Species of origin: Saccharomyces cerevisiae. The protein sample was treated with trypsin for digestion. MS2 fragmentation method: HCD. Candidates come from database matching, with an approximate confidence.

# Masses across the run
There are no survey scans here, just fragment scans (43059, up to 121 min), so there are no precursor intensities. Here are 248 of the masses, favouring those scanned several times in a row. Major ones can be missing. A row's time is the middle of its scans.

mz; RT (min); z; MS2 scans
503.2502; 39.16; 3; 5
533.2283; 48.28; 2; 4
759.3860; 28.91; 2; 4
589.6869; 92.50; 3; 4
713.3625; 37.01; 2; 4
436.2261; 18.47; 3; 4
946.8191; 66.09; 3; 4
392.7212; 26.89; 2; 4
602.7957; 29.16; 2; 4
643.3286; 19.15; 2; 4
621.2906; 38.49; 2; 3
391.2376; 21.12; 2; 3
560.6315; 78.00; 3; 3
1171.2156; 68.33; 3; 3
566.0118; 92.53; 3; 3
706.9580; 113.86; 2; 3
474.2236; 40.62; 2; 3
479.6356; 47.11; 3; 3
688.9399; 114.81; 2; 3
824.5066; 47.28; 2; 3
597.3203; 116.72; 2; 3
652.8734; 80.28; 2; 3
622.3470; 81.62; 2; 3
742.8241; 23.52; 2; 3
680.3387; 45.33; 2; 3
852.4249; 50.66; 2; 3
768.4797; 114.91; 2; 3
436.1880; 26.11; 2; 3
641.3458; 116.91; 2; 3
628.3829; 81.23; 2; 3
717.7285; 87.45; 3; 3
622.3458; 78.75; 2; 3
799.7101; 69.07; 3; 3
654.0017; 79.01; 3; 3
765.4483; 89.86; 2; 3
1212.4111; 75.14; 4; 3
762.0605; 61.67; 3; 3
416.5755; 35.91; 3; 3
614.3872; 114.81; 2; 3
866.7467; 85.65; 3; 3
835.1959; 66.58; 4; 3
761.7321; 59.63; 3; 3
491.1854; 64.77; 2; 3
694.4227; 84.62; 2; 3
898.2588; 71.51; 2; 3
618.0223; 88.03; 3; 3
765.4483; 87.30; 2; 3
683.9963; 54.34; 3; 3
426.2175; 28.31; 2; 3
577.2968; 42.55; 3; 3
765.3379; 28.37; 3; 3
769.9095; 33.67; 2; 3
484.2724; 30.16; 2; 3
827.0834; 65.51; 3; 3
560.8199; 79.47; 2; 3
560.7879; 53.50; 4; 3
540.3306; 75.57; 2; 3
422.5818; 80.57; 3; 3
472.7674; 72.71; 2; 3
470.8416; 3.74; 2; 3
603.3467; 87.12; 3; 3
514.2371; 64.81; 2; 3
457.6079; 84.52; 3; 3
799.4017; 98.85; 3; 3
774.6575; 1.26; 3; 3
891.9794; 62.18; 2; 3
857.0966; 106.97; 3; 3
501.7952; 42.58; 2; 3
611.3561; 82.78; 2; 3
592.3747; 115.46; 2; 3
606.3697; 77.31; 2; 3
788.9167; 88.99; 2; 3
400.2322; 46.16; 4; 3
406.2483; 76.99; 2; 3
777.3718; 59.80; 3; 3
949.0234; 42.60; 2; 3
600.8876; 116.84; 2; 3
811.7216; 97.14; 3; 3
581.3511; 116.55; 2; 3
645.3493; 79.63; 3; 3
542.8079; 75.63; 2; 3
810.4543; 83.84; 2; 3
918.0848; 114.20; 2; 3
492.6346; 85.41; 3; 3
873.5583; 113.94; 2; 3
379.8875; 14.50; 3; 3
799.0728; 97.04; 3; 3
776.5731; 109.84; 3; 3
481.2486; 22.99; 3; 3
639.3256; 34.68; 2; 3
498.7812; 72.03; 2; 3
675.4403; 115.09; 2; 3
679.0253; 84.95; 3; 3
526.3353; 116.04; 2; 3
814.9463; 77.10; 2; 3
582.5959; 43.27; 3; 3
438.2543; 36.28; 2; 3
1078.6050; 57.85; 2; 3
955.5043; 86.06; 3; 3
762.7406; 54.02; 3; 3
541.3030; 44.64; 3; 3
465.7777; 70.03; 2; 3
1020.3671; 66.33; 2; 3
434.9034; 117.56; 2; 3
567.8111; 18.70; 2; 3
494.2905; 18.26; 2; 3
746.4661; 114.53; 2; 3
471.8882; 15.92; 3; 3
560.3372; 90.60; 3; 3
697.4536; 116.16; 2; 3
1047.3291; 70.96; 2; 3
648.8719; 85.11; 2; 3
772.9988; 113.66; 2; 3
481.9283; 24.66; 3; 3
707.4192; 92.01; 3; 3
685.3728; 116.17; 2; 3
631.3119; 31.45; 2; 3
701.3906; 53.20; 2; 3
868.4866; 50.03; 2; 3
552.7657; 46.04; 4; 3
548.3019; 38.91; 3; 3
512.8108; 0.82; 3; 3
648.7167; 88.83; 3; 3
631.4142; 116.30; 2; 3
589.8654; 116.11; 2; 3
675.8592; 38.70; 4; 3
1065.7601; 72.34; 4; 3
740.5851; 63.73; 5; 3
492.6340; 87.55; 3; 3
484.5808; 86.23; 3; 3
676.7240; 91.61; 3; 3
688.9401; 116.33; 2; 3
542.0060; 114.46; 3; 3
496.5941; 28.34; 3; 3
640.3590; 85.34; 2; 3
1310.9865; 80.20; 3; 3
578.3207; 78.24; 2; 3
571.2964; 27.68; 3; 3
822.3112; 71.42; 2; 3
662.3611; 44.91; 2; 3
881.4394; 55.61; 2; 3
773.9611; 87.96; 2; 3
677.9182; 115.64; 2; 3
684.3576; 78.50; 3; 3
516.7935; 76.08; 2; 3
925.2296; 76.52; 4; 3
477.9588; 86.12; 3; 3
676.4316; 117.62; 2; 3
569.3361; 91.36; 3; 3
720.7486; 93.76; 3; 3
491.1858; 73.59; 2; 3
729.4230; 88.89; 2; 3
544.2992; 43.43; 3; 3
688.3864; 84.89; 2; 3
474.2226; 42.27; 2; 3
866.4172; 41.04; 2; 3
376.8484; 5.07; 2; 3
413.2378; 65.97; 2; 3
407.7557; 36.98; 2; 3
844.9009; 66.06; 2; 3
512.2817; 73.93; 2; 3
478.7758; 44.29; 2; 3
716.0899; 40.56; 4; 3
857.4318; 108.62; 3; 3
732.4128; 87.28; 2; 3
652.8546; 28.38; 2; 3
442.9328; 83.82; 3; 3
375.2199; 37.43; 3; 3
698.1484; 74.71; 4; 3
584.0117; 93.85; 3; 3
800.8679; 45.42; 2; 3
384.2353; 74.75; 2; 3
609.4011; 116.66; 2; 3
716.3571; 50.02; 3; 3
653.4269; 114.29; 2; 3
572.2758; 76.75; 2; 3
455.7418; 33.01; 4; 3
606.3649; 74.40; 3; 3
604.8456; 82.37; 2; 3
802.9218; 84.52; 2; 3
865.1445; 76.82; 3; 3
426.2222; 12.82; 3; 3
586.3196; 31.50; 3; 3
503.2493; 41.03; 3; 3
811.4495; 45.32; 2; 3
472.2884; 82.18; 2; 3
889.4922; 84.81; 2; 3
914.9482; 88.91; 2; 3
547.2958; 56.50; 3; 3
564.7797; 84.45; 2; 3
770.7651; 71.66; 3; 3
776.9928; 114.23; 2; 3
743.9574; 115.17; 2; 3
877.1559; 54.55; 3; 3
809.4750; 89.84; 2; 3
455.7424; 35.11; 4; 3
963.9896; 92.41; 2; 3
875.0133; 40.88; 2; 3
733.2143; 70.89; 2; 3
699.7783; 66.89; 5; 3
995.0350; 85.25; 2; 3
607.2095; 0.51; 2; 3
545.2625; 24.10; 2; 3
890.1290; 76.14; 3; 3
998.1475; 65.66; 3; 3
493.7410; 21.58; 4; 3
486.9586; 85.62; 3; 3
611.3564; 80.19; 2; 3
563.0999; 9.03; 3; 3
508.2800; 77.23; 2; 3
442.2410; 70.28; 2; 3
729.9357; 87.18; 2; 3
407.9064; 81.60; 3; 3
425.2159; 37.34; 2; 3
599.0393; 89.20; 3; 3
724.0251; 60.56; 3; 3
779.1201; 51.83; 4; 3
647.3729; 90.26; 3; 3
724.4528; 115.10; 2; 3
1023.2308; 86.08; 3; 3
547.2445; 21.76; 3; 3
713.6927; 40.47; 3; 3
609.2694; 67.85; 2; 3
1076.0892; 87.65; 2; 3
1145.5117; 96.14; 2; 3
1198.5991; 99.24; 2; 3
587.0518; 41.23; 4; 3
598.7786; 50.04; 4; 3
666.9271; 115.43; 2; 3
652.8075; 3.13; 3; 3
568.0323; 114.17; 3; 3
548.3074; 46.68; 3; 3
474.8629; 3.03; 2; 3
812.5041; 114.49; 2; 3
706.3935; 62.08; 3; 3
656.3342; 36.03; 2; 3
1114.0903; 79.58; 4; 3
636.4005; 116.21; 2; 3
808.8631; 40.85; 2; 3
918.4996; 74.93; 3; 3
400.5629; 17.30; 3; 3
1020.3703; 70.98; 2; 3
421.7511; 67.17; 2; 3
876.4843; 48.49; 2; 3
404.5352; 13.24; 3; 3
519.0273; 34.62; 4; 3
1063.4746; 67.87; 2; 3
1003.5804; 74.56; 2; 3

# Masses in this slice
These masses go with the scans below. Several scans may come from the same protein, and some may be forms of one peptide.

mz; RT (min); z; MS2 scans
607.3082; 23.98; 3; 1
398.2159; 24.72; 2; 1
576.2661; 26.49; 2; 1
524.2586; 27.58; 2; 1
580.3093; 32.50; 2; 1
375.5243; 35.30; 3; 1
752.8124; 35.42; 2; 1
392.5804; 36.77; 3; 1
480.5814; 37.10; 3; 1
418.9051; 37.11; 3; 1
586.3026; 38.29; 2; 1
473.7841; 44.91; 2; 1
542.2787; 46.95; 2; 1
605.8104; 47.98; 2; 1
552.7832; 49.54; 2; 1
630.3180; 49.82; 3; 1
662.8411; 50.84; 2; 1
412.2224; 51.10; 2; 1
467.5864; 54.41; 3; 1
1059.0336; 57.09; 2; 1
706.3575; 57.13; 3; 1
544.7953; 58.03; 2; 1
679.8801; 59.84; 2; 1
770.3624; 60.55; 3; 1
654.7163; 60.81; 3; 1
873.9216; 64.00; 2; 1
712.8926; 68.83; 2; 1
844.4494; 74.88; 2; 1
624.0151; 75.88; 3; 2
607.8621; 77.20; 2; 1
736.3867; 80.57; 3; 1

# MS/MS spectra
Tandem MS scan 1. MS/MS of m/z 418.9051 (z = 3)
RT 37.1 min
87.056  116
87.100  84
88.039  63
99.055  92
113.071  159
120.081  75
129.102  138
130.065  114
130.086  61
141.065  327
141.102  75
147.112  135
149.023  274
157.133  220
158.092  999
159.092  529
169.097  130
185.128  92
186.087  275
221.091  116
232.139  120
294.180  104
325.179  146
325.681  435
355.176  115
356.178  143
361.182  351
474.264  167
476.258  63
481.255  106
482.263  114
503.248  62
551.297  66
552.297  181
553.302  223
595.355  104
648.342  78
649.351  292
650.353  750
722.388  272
Top hit: KPAAINWIEGR
Match probability: 0.90
Could also be: none found
Protein: 3-hydroxy-3-methylglutaryl-coenzyme A reductase 1 (HMG1, P12683) (or a close relative)
Interpreted peaks:
87.06,immonium N
158.09,y1-NH3
159.09,immonium W
232.14,y2
361.18,y3
474.26,y4
595.36,b6

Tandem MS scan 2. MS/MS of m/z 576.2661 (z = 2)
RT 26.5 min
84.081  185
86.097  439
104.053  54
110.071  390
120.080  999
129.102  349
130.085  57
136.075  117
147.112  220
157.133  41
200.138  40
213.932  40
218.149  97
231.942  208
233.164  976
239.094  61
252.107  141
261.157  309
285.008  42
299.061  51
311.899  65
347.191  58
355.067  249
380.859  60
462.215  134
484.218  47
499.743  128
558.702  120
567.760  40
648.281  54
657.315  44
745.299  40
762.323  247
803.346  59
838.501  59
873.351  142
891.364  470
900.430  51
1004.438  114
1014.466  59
Top hit: FLENADDAEK
Match probability: 0.98
Could also be: none found
Protein: Ubiquitin carboxyl-terminal hydrolase 3 (UBP3, Q01477)
Interpreted peaks:
84.08,immonium K-NH3
86.10,immonium L/I
120.08,immonium F
129.10,y1-H2O
130.09,y1-NH3
147.11,y1
233.16,a2
261.16,b2
347.19,y3
462.22,y4
648.28,y6
745.30,y7-NH3
762.32,y7
873.35,y8-H2O
891.36,y8
1004.44,y9

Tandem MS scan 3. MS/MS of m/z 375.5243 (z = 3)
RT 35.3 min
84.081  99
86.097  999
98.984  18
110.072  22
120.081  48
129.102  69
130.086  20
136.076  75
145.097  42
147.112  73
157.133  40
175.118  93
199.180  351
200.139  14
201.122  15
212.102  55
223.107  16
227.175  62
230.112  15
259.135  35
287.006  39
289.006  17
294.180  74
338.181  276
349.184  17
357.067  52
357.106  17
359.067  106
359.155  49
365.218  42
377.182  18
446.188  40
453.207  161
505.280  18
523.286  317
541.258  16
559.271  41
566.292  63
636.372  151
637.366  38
Top hit: DKDSLLDYR
Match probability: 0.99
Could also be: none found
Protein: General negative regulator of transcription subunit 3 (NOT3, P06102)
Interpreted peaks:
84.08,immonium K-NH3
86.10,immonium L/I
136.08,immonium Y
175.12,y1
199.18,int LL-CO
201.12,int SL
227.18,int LL
338.18,y2
359.16,b3
446.19,b4
453.21,y3
541.26,b5-H2O
559.27,b5
566.29,y4

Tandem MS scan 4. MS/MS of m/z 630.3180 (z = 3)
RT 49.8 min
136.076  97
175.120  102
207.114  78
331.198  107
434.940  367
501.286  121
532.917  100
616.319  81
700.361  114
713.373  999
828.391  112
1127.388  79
Top hit: KTEQNVFNVDPASPWR isolated at M+1
Match probability: 0.90
Could also be: none found
Protein: RNA-binding protein RMD9, mitochondrial (RMD9, P53140)
Interpreted peaks:
175.12,y1
331.20,a3
616.32,y5
700.36,b6
713.37,y6
828.39,y7

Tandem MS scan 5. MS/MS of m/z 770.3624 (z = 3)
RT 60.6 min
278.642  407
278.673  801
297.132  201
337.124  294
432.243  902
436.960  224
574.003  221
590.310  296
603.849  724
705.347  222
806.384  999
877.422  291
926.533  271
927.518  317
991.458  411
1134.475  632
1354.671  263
Top hit: DPMGNNITFSGLANATDSAPTSK
Match probability: 0.90
Could also be: none found
Protein: ATP-dependent 6-phosphofructokinase subunit alpha (PFK1, P16861)
Interpreted peaks:
432.24,y4
590.31,y6
806.38,y8
877.42,y9
991.46,y10
1134.48,b11

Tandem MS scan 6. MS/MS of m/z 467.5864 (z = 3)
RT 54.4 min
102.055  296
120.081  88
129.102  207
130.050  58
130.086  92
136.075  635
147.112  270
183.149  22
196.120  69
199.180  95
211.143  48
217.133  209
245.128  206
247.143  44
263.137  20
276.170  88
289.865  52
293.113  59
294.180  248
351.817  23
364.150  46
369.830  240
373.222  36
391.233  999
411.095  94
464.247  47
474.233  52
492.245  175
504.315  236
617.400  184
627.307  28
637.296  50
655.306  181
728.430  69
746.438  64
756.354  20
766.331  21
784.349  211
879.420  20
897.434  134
Top hit: KFSEYELLPFK
Match probability: 0.99
Could also be: none found
Protein: Ubiquitin carboxyl-terminal hydrolase 3 (UBP3, Q01477)
Interpreted peaks:
102.06,immonium E
120.08,immonium F
129.10,y1-H2O
130.09,y1-NH3
136.08,immonium Y
147.11,y1
183.15,int LP-CO
196.12,y3²⁺
211.14,int LP
217.13,int PF-CO
245.13,int PF
276.17,b2
293.11,int EY
294.18,y2
364.15,int FSE
373.22,y3-H2O
391.23,y3
464.25,a4
474.23,b4-H2O
492.25,b4
504.32,y4
617.40,y5
637.30,b5-H2O
655.31,b5
728.43,y6-H2O
746.44,y6
756.35,a6
766.33,b6-H2O
784.35,b6
879.42,b7-H2O
897.43,b7

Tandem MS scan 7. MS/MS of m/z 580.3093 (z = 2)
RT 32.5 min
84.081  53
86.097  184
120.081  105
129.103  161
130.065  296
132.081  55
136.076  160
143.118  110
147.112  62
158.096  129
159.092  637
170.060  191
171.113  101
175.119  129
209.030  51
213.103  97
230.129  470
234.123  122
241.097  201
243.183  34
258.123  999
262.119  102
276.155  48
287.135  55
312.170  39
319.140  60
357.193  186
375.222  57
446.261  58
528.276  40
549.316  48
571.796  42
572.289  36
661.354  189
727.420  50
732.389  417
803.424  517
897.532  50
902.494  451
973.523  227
Top hit: WAVAASQAVEK
Match probability: 0.99
Could also be: none found
Protein: General negative regulator of transcription subunit 3 (NOT3, P06102)
Interpreted peaks:
84.08,immonium K-NH3
129.10,y1-H2O
143.12,int AV-CO
147.11,y1
159.09,immonium W
171.11,int AV
230.13,a2
258.12,b2
276.16,y2
287.14,int ASQ
357.19,b3
375.22,y3
446.26,y4
571.80,precursor-NH3²⁺
661.35,y6
732.39,y7
803.42,y8
902.49,y9
973.52,y10

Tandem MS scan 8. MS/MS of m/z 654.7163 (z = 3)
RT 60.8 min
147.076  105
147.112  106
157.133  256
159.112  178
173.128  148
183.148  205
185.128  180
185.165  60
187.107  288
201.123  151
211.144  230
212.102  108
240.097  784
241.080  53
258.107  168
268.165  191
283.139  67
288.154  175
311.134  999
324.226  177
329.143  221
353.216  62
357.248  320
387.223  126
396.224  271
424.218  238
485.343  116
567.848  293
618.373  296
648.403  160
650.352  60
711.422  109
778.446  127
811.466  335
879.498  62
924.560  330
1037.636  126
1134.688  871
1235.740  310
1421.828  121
Top hit: EQAIVSVTPLLYYKPIK
Match probability: 0.99
Could also be: none found
Protein: 3-hydroxy-3-methylglutaryl-coenzyme A reductase 1 (HMG1, P12683)
Interpreted peaks:
147.11,y1
157.13,int AI-CO
159.11,int VS-CO
173.13,int VT-CO
183.15,int PL-CO
185.13,int AI
187.11,int VS
201.12,int VT
211.14,int PL
240.10,b2-H2O
241.08,b2-NH3
258.11,b2
288.15,int SVT
311.13,b3-H2O
324.23,int PLL
329.14,b3
357.25,y3
387.22,int VSVT
424.22,b4-H2O
485.34,y4
567.85,y9²⁺
618.37,y10²⁺
648.40,y5
650.35,int PLLYY
711.42,y12²⁺
778.45,int PLLYYK
811.47,y6
924.56,y7
1037.64,y8
1134.69,y9
1235.74,y10
1421.83,y12

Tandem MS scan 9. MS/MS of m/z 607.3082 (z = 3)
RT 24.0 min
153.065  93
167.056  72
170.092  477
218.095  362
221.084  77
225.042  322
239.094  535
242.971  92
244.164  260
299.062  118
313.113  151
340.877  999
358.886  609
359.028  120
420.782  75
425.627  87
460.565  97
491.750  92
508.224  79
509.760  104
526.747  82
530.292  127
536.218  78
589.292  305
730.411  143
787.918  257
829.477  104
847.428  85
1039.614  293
Top hit: NMSSSHHPLVSLATNPK
Match probability: 0.90
Could also be: none found
Protein: General negative regulator of transcription subunit 3 (NOT3, P06102)
Interpreted peaks:
218.10,a2
244.16,y2
530.29,y5
730.41,y7
787.92,y15²⁺
829.48,y8
1039.61,y10

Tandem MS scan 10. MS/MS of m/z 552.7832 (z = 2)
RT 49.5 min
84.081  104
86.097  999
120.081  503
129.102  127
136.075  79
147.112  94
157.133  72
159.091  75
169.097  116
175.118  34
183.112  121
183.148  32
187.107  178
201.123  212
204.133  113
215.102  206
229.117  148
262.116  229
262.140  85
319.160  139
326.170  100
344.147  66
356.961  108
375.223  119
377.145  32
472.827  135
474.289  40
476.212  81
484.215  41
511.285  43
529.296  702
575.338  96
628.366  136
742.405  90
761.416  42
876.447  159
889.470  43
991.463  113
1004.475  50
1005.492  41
Top hit: LDDWTVIDK
Match probability: 0.99
Could also be: none found
Protein: General negative regulator of transcription subunit 3 (NOT3, P06102)
Interpreted peaks:
84.08,immonium K-NH3
86.10,immonium L/I
129.10,y1-H2O
147.11,y1
159.09,immonium W
201.12,a2
229.12,b2
262.14,y2
344.15,b3
375.22,y3
474.29,y4
575.34,y5
761.42,y6
876.45,y7
991.46,y8

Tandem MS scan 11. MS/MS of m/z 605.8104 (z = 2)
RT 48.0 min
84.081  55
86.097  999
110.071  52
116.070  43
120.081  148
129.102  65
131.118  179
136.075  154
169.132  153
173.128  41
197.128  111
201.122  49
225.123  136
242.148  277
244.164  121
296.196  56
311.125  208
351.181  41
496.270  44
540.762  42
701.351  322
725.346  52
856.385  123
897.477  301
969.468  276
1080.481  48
Top hit: IQLMNDFTTK
Match probability: 0.90
Could also be: none found
Protein: Mediator of RNA polymerase II transcription subunit 1 (MED1, Q12321)
Interpreted peaks:
84.08,immonium K-NH3
86.10,immonium L/I
120.08,immonium F
129.10,y1-H2O
225.12,b2-NH3
242.15,b2
496.27,y4
540.76,y9-NH3²⁺
725.35,y6
856.39,y7
969.47,y8

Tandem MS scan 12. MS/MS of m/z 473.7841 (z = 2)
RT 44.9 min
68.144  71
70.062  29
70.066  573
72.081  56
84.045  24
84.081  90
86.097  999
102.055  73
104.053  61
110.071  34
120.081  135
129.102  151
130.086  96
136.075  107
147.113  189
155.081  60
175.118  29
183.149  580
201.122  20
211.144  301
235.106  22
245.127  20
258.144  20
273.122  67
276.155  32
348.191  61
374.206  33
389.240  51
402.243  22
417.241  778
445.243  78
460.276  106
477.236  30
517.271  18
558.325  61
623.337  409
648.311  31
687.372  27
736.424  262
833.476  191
Top hit: LPLYALEK
Match probability: 0.99
Could also be: none found
Protein: 3-hydroxy-3-methylglutaryl-coenzyme A reductase 1 (HMG1, P12683)
Interpreted peaks:
70.07,immonium P
84.05,immonium E-H2O
84.08,immonium K-NH3
86.10,immonium L/I
102.06,immonium E
129.10,y1-H2O
130.09,y1-NH3
136.08,immonium Y
147.11,y1
183.15,a2
211.14,b2
235.11,int YA
258.14,y2-H2O
276.16,y2
348.19,int LYA
374.21,int PLY
389.24,y3
417.24,y7²⁺
445.24,int PLYA
460.28,y4
477.24,int YALE
558.33,b5
623.34,y5
687.37,int PLYALE
736.42,y6
833.48,y7

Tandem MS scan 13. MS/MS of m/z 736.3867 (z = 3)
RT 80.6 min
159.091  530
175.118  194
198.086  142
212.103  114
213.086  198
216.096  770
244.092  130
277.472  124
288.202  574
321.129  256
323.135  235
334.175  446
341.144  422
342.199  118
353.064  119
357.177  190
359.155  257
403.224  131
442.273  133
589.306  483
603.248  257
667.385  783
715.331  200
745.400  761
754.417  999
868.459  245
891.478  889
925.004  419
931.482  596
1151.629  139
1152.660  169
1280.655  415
Top hit: (+42.01)-TSQLNELVEFLHSPQPAVR
Match probability: 0.99
Could also be: none found
Protein: Protein HGH1 (HGH1, P48362)
Interpreted peaks:
175.12,y1
198.09,int SQ-H2O
213.09,b2-H2O
216.10,int SQ
244.09,int NE
341.14,b3-H2O
342.20,int ELV
357.18,int LNE
359.16,b3
442.27,y4
667.39,y6
715.33,b6
754.42,y7
868.46,y15²⁺
891.48,y8
925.00,y16²⁺
1151.63,y10
1280.66,y11

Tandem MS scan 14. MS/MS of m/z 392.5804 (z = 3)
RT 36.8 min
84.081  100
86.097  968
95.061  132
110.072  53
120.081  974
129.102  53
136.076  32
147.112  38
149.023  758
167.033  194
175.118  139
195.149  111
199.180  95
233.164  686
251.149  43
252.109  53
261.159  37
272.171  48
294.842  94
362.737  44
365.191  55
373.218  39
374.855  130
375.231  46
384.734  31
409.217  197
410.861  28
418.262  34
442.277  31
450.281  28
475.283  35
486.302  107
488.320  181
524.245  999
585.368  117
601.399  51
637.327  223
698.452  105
Top hit: LLNHLVITPR
Match probability: 0.99
Could also be: none found
Protein: E3 ubiquitin-protein ligase linker protein MMS1 (MMS1, Q06211)
Interpreted peaks:
86.10,immonium L/I
110.07,immonium H
175.12,y1
199.18,a2
272.17,y2
365.19,int LNH
373.22,y3
418.26,y7²⁺
475.28,y8²⁺
486.30,y4
585.37,y5
698.45,y6

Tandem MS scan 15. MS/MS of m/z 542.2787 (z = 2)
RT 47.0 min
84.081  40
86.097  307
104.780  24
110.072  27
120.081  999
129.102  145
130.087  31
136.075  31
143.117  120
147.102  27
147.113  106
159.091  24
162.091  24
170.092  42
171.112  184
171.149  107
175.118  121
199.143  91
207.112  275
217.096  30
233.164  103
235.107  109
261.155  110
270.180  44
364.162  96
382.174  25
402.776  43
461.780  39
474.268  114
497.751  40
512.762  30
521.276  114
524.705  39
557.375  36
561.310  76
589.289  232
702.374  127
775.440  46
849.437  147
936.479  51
Top hit: FSFIN(+0.98)NVNK
Match probability: 0.95
Could also be: none found
Protein: Ubiquitin carboxyl-terminal hydrolase 3 (UBP3, Q01477)
Interpreted peaks:
84.08,immonium K-NH3
86.10,immonium L/I
120.08,immonium F
129.10,y1-H2O
130.09,y1-NH3
147.11,y1
207.11,a2
217.10,b2-H2O
235.11,b2
261.16,y2
364.16,b3-H2O
382.17,b3
474.27,y4
589.29,y5
702.37,y6
849.44,y7
936.48,y8

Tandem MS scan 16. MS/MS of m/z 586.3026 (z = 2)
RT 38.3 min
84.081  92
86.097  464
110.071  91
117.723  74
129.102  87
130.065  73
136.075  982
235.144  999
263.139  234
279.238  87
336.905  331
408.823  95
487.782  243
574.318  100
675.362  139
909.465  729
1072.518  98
Top hit: VYSFTGQEIK
Match probability: 0.90
Could also be: none found
Protein: Pre-mRNA-splicing factor PRP21 (PRP21, P32524)
Interpreted peaks:
84.08,immonium K-NH3
86.10,immonium L/I
129.10,y1-H2O
136.08,immonium Y
235.14,a2
263.14,b2
574.32,y5
675.36,y6
909.47,y8
1072.52,y9

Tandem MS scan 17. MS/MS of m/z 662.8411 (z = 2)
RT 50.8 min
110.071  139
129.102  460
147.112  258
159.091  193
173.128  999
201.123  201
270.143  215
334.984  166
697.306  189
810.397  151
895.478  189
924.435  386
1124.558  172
Top hit: SLSLNLGDYGSAK
Match probability: 0.90
Could also be: none found
Protein: Ribonuclease P/MRP protein subunit POP5 (POP5, P28005)
Interpreted peaks:
129.10,y1-H2O
147.11,y1
173.13,a2
201.12,b2
270.14,b3-H2O
697.31,y7
810.40,y8
924.44,y9
1124.56,y11

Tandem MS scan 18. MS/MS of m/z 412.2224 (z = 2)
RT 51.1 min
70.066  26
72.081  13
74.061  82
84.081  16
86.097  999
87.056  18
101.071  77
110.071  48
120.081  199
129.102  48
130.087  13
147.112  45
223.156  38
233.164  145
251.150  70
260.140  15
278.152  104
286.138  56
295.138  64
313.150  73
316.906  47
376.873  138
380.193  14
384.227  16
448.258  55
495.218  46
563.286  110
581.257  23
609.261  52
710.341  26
Top hit: LFDGLMK
Match probability: 0.99
Could also be: none found
Protein: AP-1-like transcription factor YAP4 (CIN5, P40917)
Interpreted peaks:
84.08,immonium K-NH3
86.10,immonium L/I
120.08,immonium F
129.10,y1-H2O
130.09,y1-NH3
147.11,y1
233.16,a2
260.14,y2-H2O
278.15,y2
286.14,int DGL
448.26,y4
563.29,y5
710.34,y6

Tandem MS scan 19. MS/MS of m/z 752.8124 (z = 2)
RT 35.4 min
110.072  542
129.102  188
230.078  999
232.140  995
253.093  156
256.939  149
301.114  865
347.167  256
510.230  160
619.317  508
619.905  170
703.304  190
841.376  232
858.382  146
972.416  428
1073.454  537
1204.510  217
Top hit: DNAMTNYNAYN(+0.98)GR
Match probability: 0.99
Could also be: none found
Protein: Ubiquitin carboxyl-terminal hydrolase 3 (UBP3, Q01477)
Interpreted peaks:
230.08,b2
232.14,y2
301.11,b3
347.17,y3
510.23,y4
972.42,y8
1073.45,y9
1204.51,y10

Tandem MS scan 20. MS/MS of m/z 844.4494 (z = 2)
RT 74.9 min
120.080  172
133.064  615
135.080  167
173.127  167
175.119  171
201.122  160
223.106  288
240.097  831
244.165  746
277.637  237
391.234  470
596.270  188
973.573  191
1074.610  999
Top hit: EQENITIQDLLFPK
Match probability: 0.90
Could also be: none found
Protein: DNA polymerase epsilon subunit D (DPB4, Q04603)
Interpreted peaks:
120.08,immonium F
240.10,b2-H2O
244.17,y2
391.23,y3
596.27,b5-H2O
973.57,y8
1074.61,y9

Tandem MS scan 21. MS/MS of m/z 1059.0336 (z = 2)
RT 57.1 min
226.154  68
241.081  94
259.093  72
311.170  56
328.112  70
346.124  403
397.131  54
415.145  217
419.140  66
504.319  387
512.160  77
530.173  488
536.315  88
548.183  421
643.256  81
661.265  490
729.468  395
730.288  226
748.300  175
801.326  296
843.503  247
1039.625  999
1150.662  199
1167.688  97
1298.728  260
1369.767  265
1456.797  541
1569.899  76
Top hit: (+42.01)-SESSDISAMQPVNPKPFLK
Match probability: 0.99
Could also be: none found
Protein: Small nuclear ribonucleoprotein F (SMX3, P54999)
Interpreted peaks:
226.15,int PK
241.08,b2-H2O
259.09,b2
311.17,int PVN
328.11,b3-H2O
346.12,b3
415.15,b4-H2O
419.14,int ESSD
504.32,y4
530.17,b5-H2O
536.32,int PVNPK
548.18,b5
643.26,b6-H2O
661.27,b6
729.47,y6
730.29,b7-H2O
748.30,b7
801.33,b8-H2O
843.50,y7
1039.63,y9
1150.66,y10-NH3
1167.69,y10
1298.73,y11
1369.77,y12
1456.80,y13

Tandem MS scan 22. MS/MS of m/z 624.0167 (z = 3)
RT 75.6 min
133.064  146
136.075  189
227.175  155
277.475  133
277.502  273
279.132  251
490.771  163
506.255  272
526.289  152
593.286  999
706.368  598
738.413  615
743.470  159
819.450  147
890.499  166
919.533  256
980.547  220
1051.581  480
Top hit: IRPLEELEALLSSGNTK
Match probability: 0.90
Could also be: none found
Protein: 3-hydroxy-3-methylglutaryl-coenzyme A reductase 1 (HMG1, P12683)
Interpreted peaks:
227.18,int LL
490.77,b8²⁺
506.26,y5
526.29,b9²⁺
593.29,y6
706.37,y7
738.41,b6
819.45,y8
890.50,y9
980.55,b8
1051.58,b9

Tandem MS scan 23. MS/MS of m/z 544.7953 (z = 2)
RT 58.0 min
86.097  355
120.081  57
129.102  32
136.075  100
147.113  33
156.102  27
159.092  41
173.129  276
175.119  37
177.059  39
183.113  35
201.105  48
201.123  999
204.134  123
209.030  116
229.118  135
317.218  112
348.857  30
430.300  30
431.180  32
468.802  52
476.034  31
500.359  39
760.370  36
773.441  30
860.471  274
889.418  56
Top hit: DISDDILIGK
Match probability: 0.99
Could also be: none found
Protein: RNA-binding protein RMD9, mitochondrial (RMD9, P53140)
Interpreted peaks:
86.10,immonium L/I
129.10,y1-H2O
147.11,y1
201.12,a2
204.13,y2
229.12,b2
317.22,y3
430.30,y4
431.18,b4
773.44,y7
860.47,y8

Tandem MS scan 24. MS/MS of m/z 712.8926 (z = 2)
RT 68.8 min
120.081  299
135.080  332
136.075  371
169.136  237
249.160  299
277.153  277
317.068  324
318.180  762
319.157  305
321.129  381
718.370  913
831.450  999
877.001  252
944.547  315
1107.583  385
Top hit: FGIYILTQGIN(+0.98)GK
Match probability: 0.90
Could also be: none found
Protein: Mediator of RNA polymerase II transcription subunit 1 (MED1, Q12321)
Interpreted peaks:
120.08,immonium F
136.08,immonium Y
249.16,int IY-CO
277.15,int IY
318.18,b3
319.16,y3
718.37,y7
831.45,y8
944.55,y9
1107.58,y10

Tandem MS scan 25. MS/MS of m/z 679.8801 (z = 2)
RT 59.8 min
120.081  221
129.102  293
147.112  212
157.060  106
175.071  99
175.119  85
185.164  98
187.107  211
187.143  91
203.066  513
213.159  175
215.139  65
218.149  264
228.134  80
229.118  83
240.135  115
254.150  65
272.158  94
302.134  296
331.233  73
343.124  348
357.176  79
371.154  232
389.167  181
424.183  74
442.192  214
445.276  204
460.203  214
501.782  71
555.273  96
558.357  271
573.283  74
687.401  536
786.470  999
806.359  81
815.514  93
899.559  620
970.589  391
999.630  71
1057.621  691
Top hit: SDVSALVELNIAK
Match probability: 0.99
Could also be: none found
Protein: 3-hydroxy-3-methylglutaryl-coenzyme A reductase 1 (HMG1, P12683)
Interpreted peaks:
129.10,y1-H2O
147.11,y1
175.07,a2
185.16,int LV-CO
187.11,int VS
203.07,b2
213.16,int LV
218.15,y2
228.13,int LN
229.12,int VE
254.15,int SAL-H2O
272.16,int SAL
302.13,b3
331.23,y3
357.18,int ELN
371.15,b4-H2O
389.17,b4
442.19,b5-H2O
445.28,y4
460.20,b5
555.27,b6-H2O
558.36,y5
573.28,b6
687.40,y6
786.47,y7
899.56,y8
970.59,y9
1057.62,y10

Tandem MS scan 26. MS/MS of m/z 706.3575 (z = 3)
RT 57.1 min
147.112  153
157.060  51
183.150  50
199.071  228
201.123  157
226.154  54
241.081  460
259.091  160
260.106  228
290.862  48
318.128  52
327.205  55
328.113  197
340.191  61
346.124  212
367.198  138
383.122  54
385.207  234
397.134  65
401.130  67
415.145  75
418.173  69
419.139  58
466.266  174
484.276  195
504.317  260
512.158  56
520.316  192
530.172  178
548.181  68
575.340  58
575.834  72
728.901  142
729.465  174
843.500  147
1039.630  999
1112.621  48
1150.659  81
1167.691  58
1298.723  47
The same neutral mass as scan 21, at another charge and at about the same time. Recurring here: that scan's b3, b5, y4, y6, y7, y9, y10 and y11.
Top hit: (+42.01)-SESSDISAMQPVNPKPFLK
Match probability: 0.99
Could also be: none found
Protein: Small nuclear ribonucleoprotein F (SMX3, P54999)
Interpreted peaks:
147.11,y1
201.12,int IS
226.15,int PK
241.08,b2-H2O
259.09,b2
260.11,int MQ
318.13,a3
328.11,b3-H2O
346.12,b3
415.15,b4-H2O
418.17,int SAMQ
419.14,int ESSD
504.32,y4
520.32,y9²⁺
530.17,b5-H2O
548.18,b5
575.83,y10-NH3²⁺
728.90,y13²⁺
729.47,y6
843.50,y7
1039.63,y9
1150.66,y10-NH3
1167.69,y10
1298.72,y11

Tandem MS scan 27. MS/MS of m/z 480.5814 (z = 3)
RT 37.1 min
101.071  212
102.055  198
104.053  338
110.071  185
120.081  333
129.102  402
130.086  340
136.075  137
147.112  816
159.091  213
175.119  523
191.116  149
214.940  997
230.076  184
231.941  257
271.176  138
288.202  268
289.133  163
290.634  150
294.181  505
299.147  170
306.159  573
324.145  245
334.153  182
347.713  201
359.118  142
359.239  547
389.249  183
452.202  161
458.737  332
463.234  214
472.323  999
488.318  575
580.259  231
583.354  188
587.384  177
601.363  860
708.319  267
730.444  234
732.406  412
Top hit: WHQQQMELALR
Match probability: 0.90
Could also be: none found
Protein: General negative regulator of transcription subunit 3 (NOT3, P06102)
Interpreted peaks:
101.07,immonium Q
102.06,immonium E
104.05,immonium M
110.07,immonium H
159.09,immonium W
175.12,y1
271.18,y2-NH3
288.20,y2
290.63,b4²⁺
324.15,b2
359.24,y3
452.20,b3
472.32,y4
580.26,b4
583.35,y5-H2O
601.36,y5
708.32,b5
732.41,y6
Probably co-isolated: DNEIVTIR (2+), giving b2 230.08, b3 359.12, y3 389.25, y4 488.32, y6 730.44

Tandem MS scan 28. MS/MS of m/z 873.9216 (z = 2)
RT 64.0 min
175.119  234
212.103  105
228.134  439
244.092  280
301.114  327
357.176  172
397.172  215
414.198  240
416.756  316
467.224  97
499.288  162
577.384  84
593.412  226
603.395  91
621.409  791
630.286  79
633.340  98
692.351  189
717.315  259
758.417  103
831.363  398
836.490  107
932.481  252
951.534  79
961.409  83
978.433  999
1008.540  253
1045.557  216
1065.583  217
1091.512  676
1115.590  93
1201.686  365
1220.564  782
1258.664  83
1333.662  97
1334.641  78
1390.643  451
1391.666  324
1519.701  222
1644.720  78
Top hit: INEGLEIFNSYYER
Match probability: 0.99
Could also be: none found
Protein: General negative regulator of transcription subunit 3 (NOT3, P06102)
Interpreted peaks:
175.12,y1
228.13,b2
244.09,int NE
301.11,int NEG
357.18,b3
397.17,b4-NH3
414.20,b4
467.22,y3
630.29,y4
717.32,y5
831.36,y6
961.41,y7-NH3
978.43,y7
1091.51,y8
1220.56,y9
1519.70,y12

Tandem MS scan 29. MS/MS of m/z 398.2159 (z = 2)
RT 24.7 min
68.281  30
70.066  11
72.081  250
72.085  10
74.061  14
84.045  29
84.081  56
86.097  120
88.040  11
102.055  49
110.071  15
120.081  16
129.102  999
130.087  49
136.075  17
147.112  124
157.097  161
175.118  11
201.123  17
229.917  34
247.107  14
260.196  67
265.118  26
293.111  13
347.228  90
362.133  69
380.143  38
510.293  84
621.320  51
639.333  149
Top hit: GVEYSLK
Match probability: 0.99
Could also be: none found
Protein: 3-hydroxy-3-methylglutaryl-coenzyme A reductase 1 (HMG1, P12683) (or a close relative)
Interpreted peaks:
72.08,immonium V
84.05,immonium E-H2O
84.08,immonium K-NH3
86.10,immonium L/I
102.06,immonium E
129.10,a2
130.09,y1-NH3
136.08,immonium Y
147.11,y1
157.10,b2
201.12,int SL
260.20,y2
265.12,int EY-CO
293.11,int EY
347.23,y3
362.13,int EYS-H2O
380.14,int EYS
510.29,y4
621.32,y5-H2O
639.33,y5

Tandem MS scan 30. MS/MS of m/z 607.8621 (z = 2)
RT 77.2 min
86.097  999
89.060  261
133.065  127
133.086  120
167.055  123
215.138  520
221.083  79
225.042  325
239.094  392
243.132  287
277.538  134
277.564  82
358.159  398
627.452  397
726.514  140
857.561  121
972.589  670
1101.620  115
Top hit: IEDMVLLLLR
Match probability: 0.99
Could also be: none found
Protein: 3-hydroxy-3-methylglutaryl-coenzyme A reductase 1 (HMG1, P12683)
Interpreted peaks:
86.10,immonium L/I
215.14,a2
243.13,b2
358.16,b3
627.45,y5
726.51,y6
857.56,y7
972.59,y8
1101.62,y9

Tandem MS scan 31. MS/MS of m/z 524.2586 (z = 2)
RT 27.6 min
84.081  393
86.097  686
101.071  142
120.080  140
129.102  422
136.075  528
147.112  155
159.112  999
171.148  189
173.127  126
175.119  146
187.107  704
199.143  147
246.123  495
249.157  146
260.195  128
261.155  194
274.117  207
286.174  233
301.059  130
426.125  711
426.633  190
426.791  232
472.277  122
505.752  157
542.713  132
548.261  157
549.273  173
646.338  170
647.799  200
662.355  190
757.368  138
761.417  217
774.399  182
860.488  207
Top hit: SWQSSPDIK
Match probability: 0.99
Could also be: none found
Protein: General negative regulator of transcription subunit 3 (NOT3, P06102)
Interpreted peaks:
84.08,immonium K-NH3
86.10,immonium L/I
101.07,immonium Q
129.10,y1-H2O
147.11,y1
246.12,a2
260.20,y2
274.12,b2
472.28,y4
646.34,y6
757.37,y7-NH3
774.40,y7

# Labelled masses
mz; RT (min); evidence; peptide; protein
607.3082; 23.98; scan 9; NMSSSHHPLVSLATNPK; NOT3
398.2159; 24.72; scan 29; GVEYSLK; HMG1 (or a close relative)
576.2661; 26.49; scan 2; FLENADDAEK; UBP3
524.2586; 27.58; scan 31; SWQSSPDIK; NOT3
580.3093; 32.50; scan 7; WAVAASQAVEK; NOT3
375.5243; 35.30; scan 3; DKDSLLDYR; NOT3
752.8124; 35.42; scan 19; DNAMTNYNAYN(+0.98)GR; UBP3
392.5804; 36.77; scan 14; LLNHLVITPR; MMS1
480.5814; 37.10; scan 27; WHQQQMELALR; NOT3
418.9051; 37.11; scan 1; KPAAINWIEGR; HMG1 (or a close relative)
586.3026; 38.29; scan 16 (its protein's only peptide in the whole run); VYSFTGQEIK; PRP21 (rests on one peptide)
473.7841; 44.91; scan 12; LPLYALEK; HMG1
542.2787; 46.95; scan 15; FSFIN(+0.98)NVNK; UBP3
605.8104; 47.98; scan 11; IQLMNDFTTK; MED1
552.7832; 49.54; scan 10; LDDWTVIDK; NOT3
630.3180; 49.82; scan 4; KTEQNVFNVDPASPWR isolated at M+1; RMD9
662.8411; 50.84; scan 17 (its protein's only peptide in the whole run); SLSLNLGDYGSAK; POP5 (rests on one peptide)
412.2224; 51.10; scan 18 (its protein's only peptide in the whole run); LFDGLMK; CIN5 (rests on one peptide)
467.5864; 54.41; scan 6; KFSEYELLPFK; UBP3
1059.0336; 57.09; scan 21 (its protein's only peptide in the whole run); (+42.01)-SESSDISAMQPVNPKPFLK; SMX3 (rests on one peptide)
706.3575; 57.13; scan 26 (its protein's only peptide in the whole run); (+42.01)-SESSDISAMQPVNPKPFLK; SMX3 (rests on one peptide)
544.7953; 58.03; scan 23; DISDDILIGK; RMD9
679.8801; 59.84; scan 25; SDVSALVELNIAK; HMG1
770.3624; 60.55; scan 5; DPMGNNITFSGLANATDSAPTSK; PFK1
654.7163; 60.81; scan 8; EQAIVSVTPLLYYKPIK; HMG1
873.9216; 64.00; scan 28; INEGLEIFNSYYER; NOT3
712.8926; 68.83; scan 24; FGIYILTQGIN(+0.98)GK; MED1
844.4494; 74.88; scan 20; EQENITIQDLLFPK; DPB4
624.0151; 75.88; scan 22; IRPLEELEALLSSGNTK; HMG1
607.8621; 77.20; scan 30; IEDMVLLLLR; HMG1
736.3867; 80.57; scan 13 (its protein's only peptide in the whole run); (+42.01)-TSQLNELVEFLHSPQPAVR; HGH1 (rests on one peptide)

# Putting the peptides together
- Scans 1, 8, 12, 22, 25, 29 and 30: 7 peptides of 3-hydroxy-3-methylglutaryl-coenzyme A reductase 1 (HMG1, P12683). These scans cover residues 459-475, 480-489, 598-614, 630-637, 818-824, 849-859 and 880-892 of its 1054 residues. 2 of the peptides could also come from a close relative.
- Scans 2, 6, 15 and 19: 4 peptides of Ubiquitin carboxyl-terminal hydrolase 3 (UBP3, Q01477). These scans cover residues 527-536, 746-756 and 785-806 of its 912 residues.
- Scans 3, 7, 9, 10, 27, 28 and 31: 7 peptides of General negative regulator of transcription subunit 3 (NOT3, P06102). These scans cover residues 17-30, 64-81, 179-189, 403-413, 499-515 and 766-774 of its 836 residues.
- Scans 4 and 23: 2 peptides of RNA-binding protein RMD9, mitochondrial (RMD9, P53140). These scans cover residues 69-84 and 197-206 of its 646 residues.
- Scans 11 and 24: 2 peptides of Mediator of RNA polymerase II transcription subunit 1 (MED1, Q12321). These scans cover residues 196-208 and 312-321 of its 566 residues.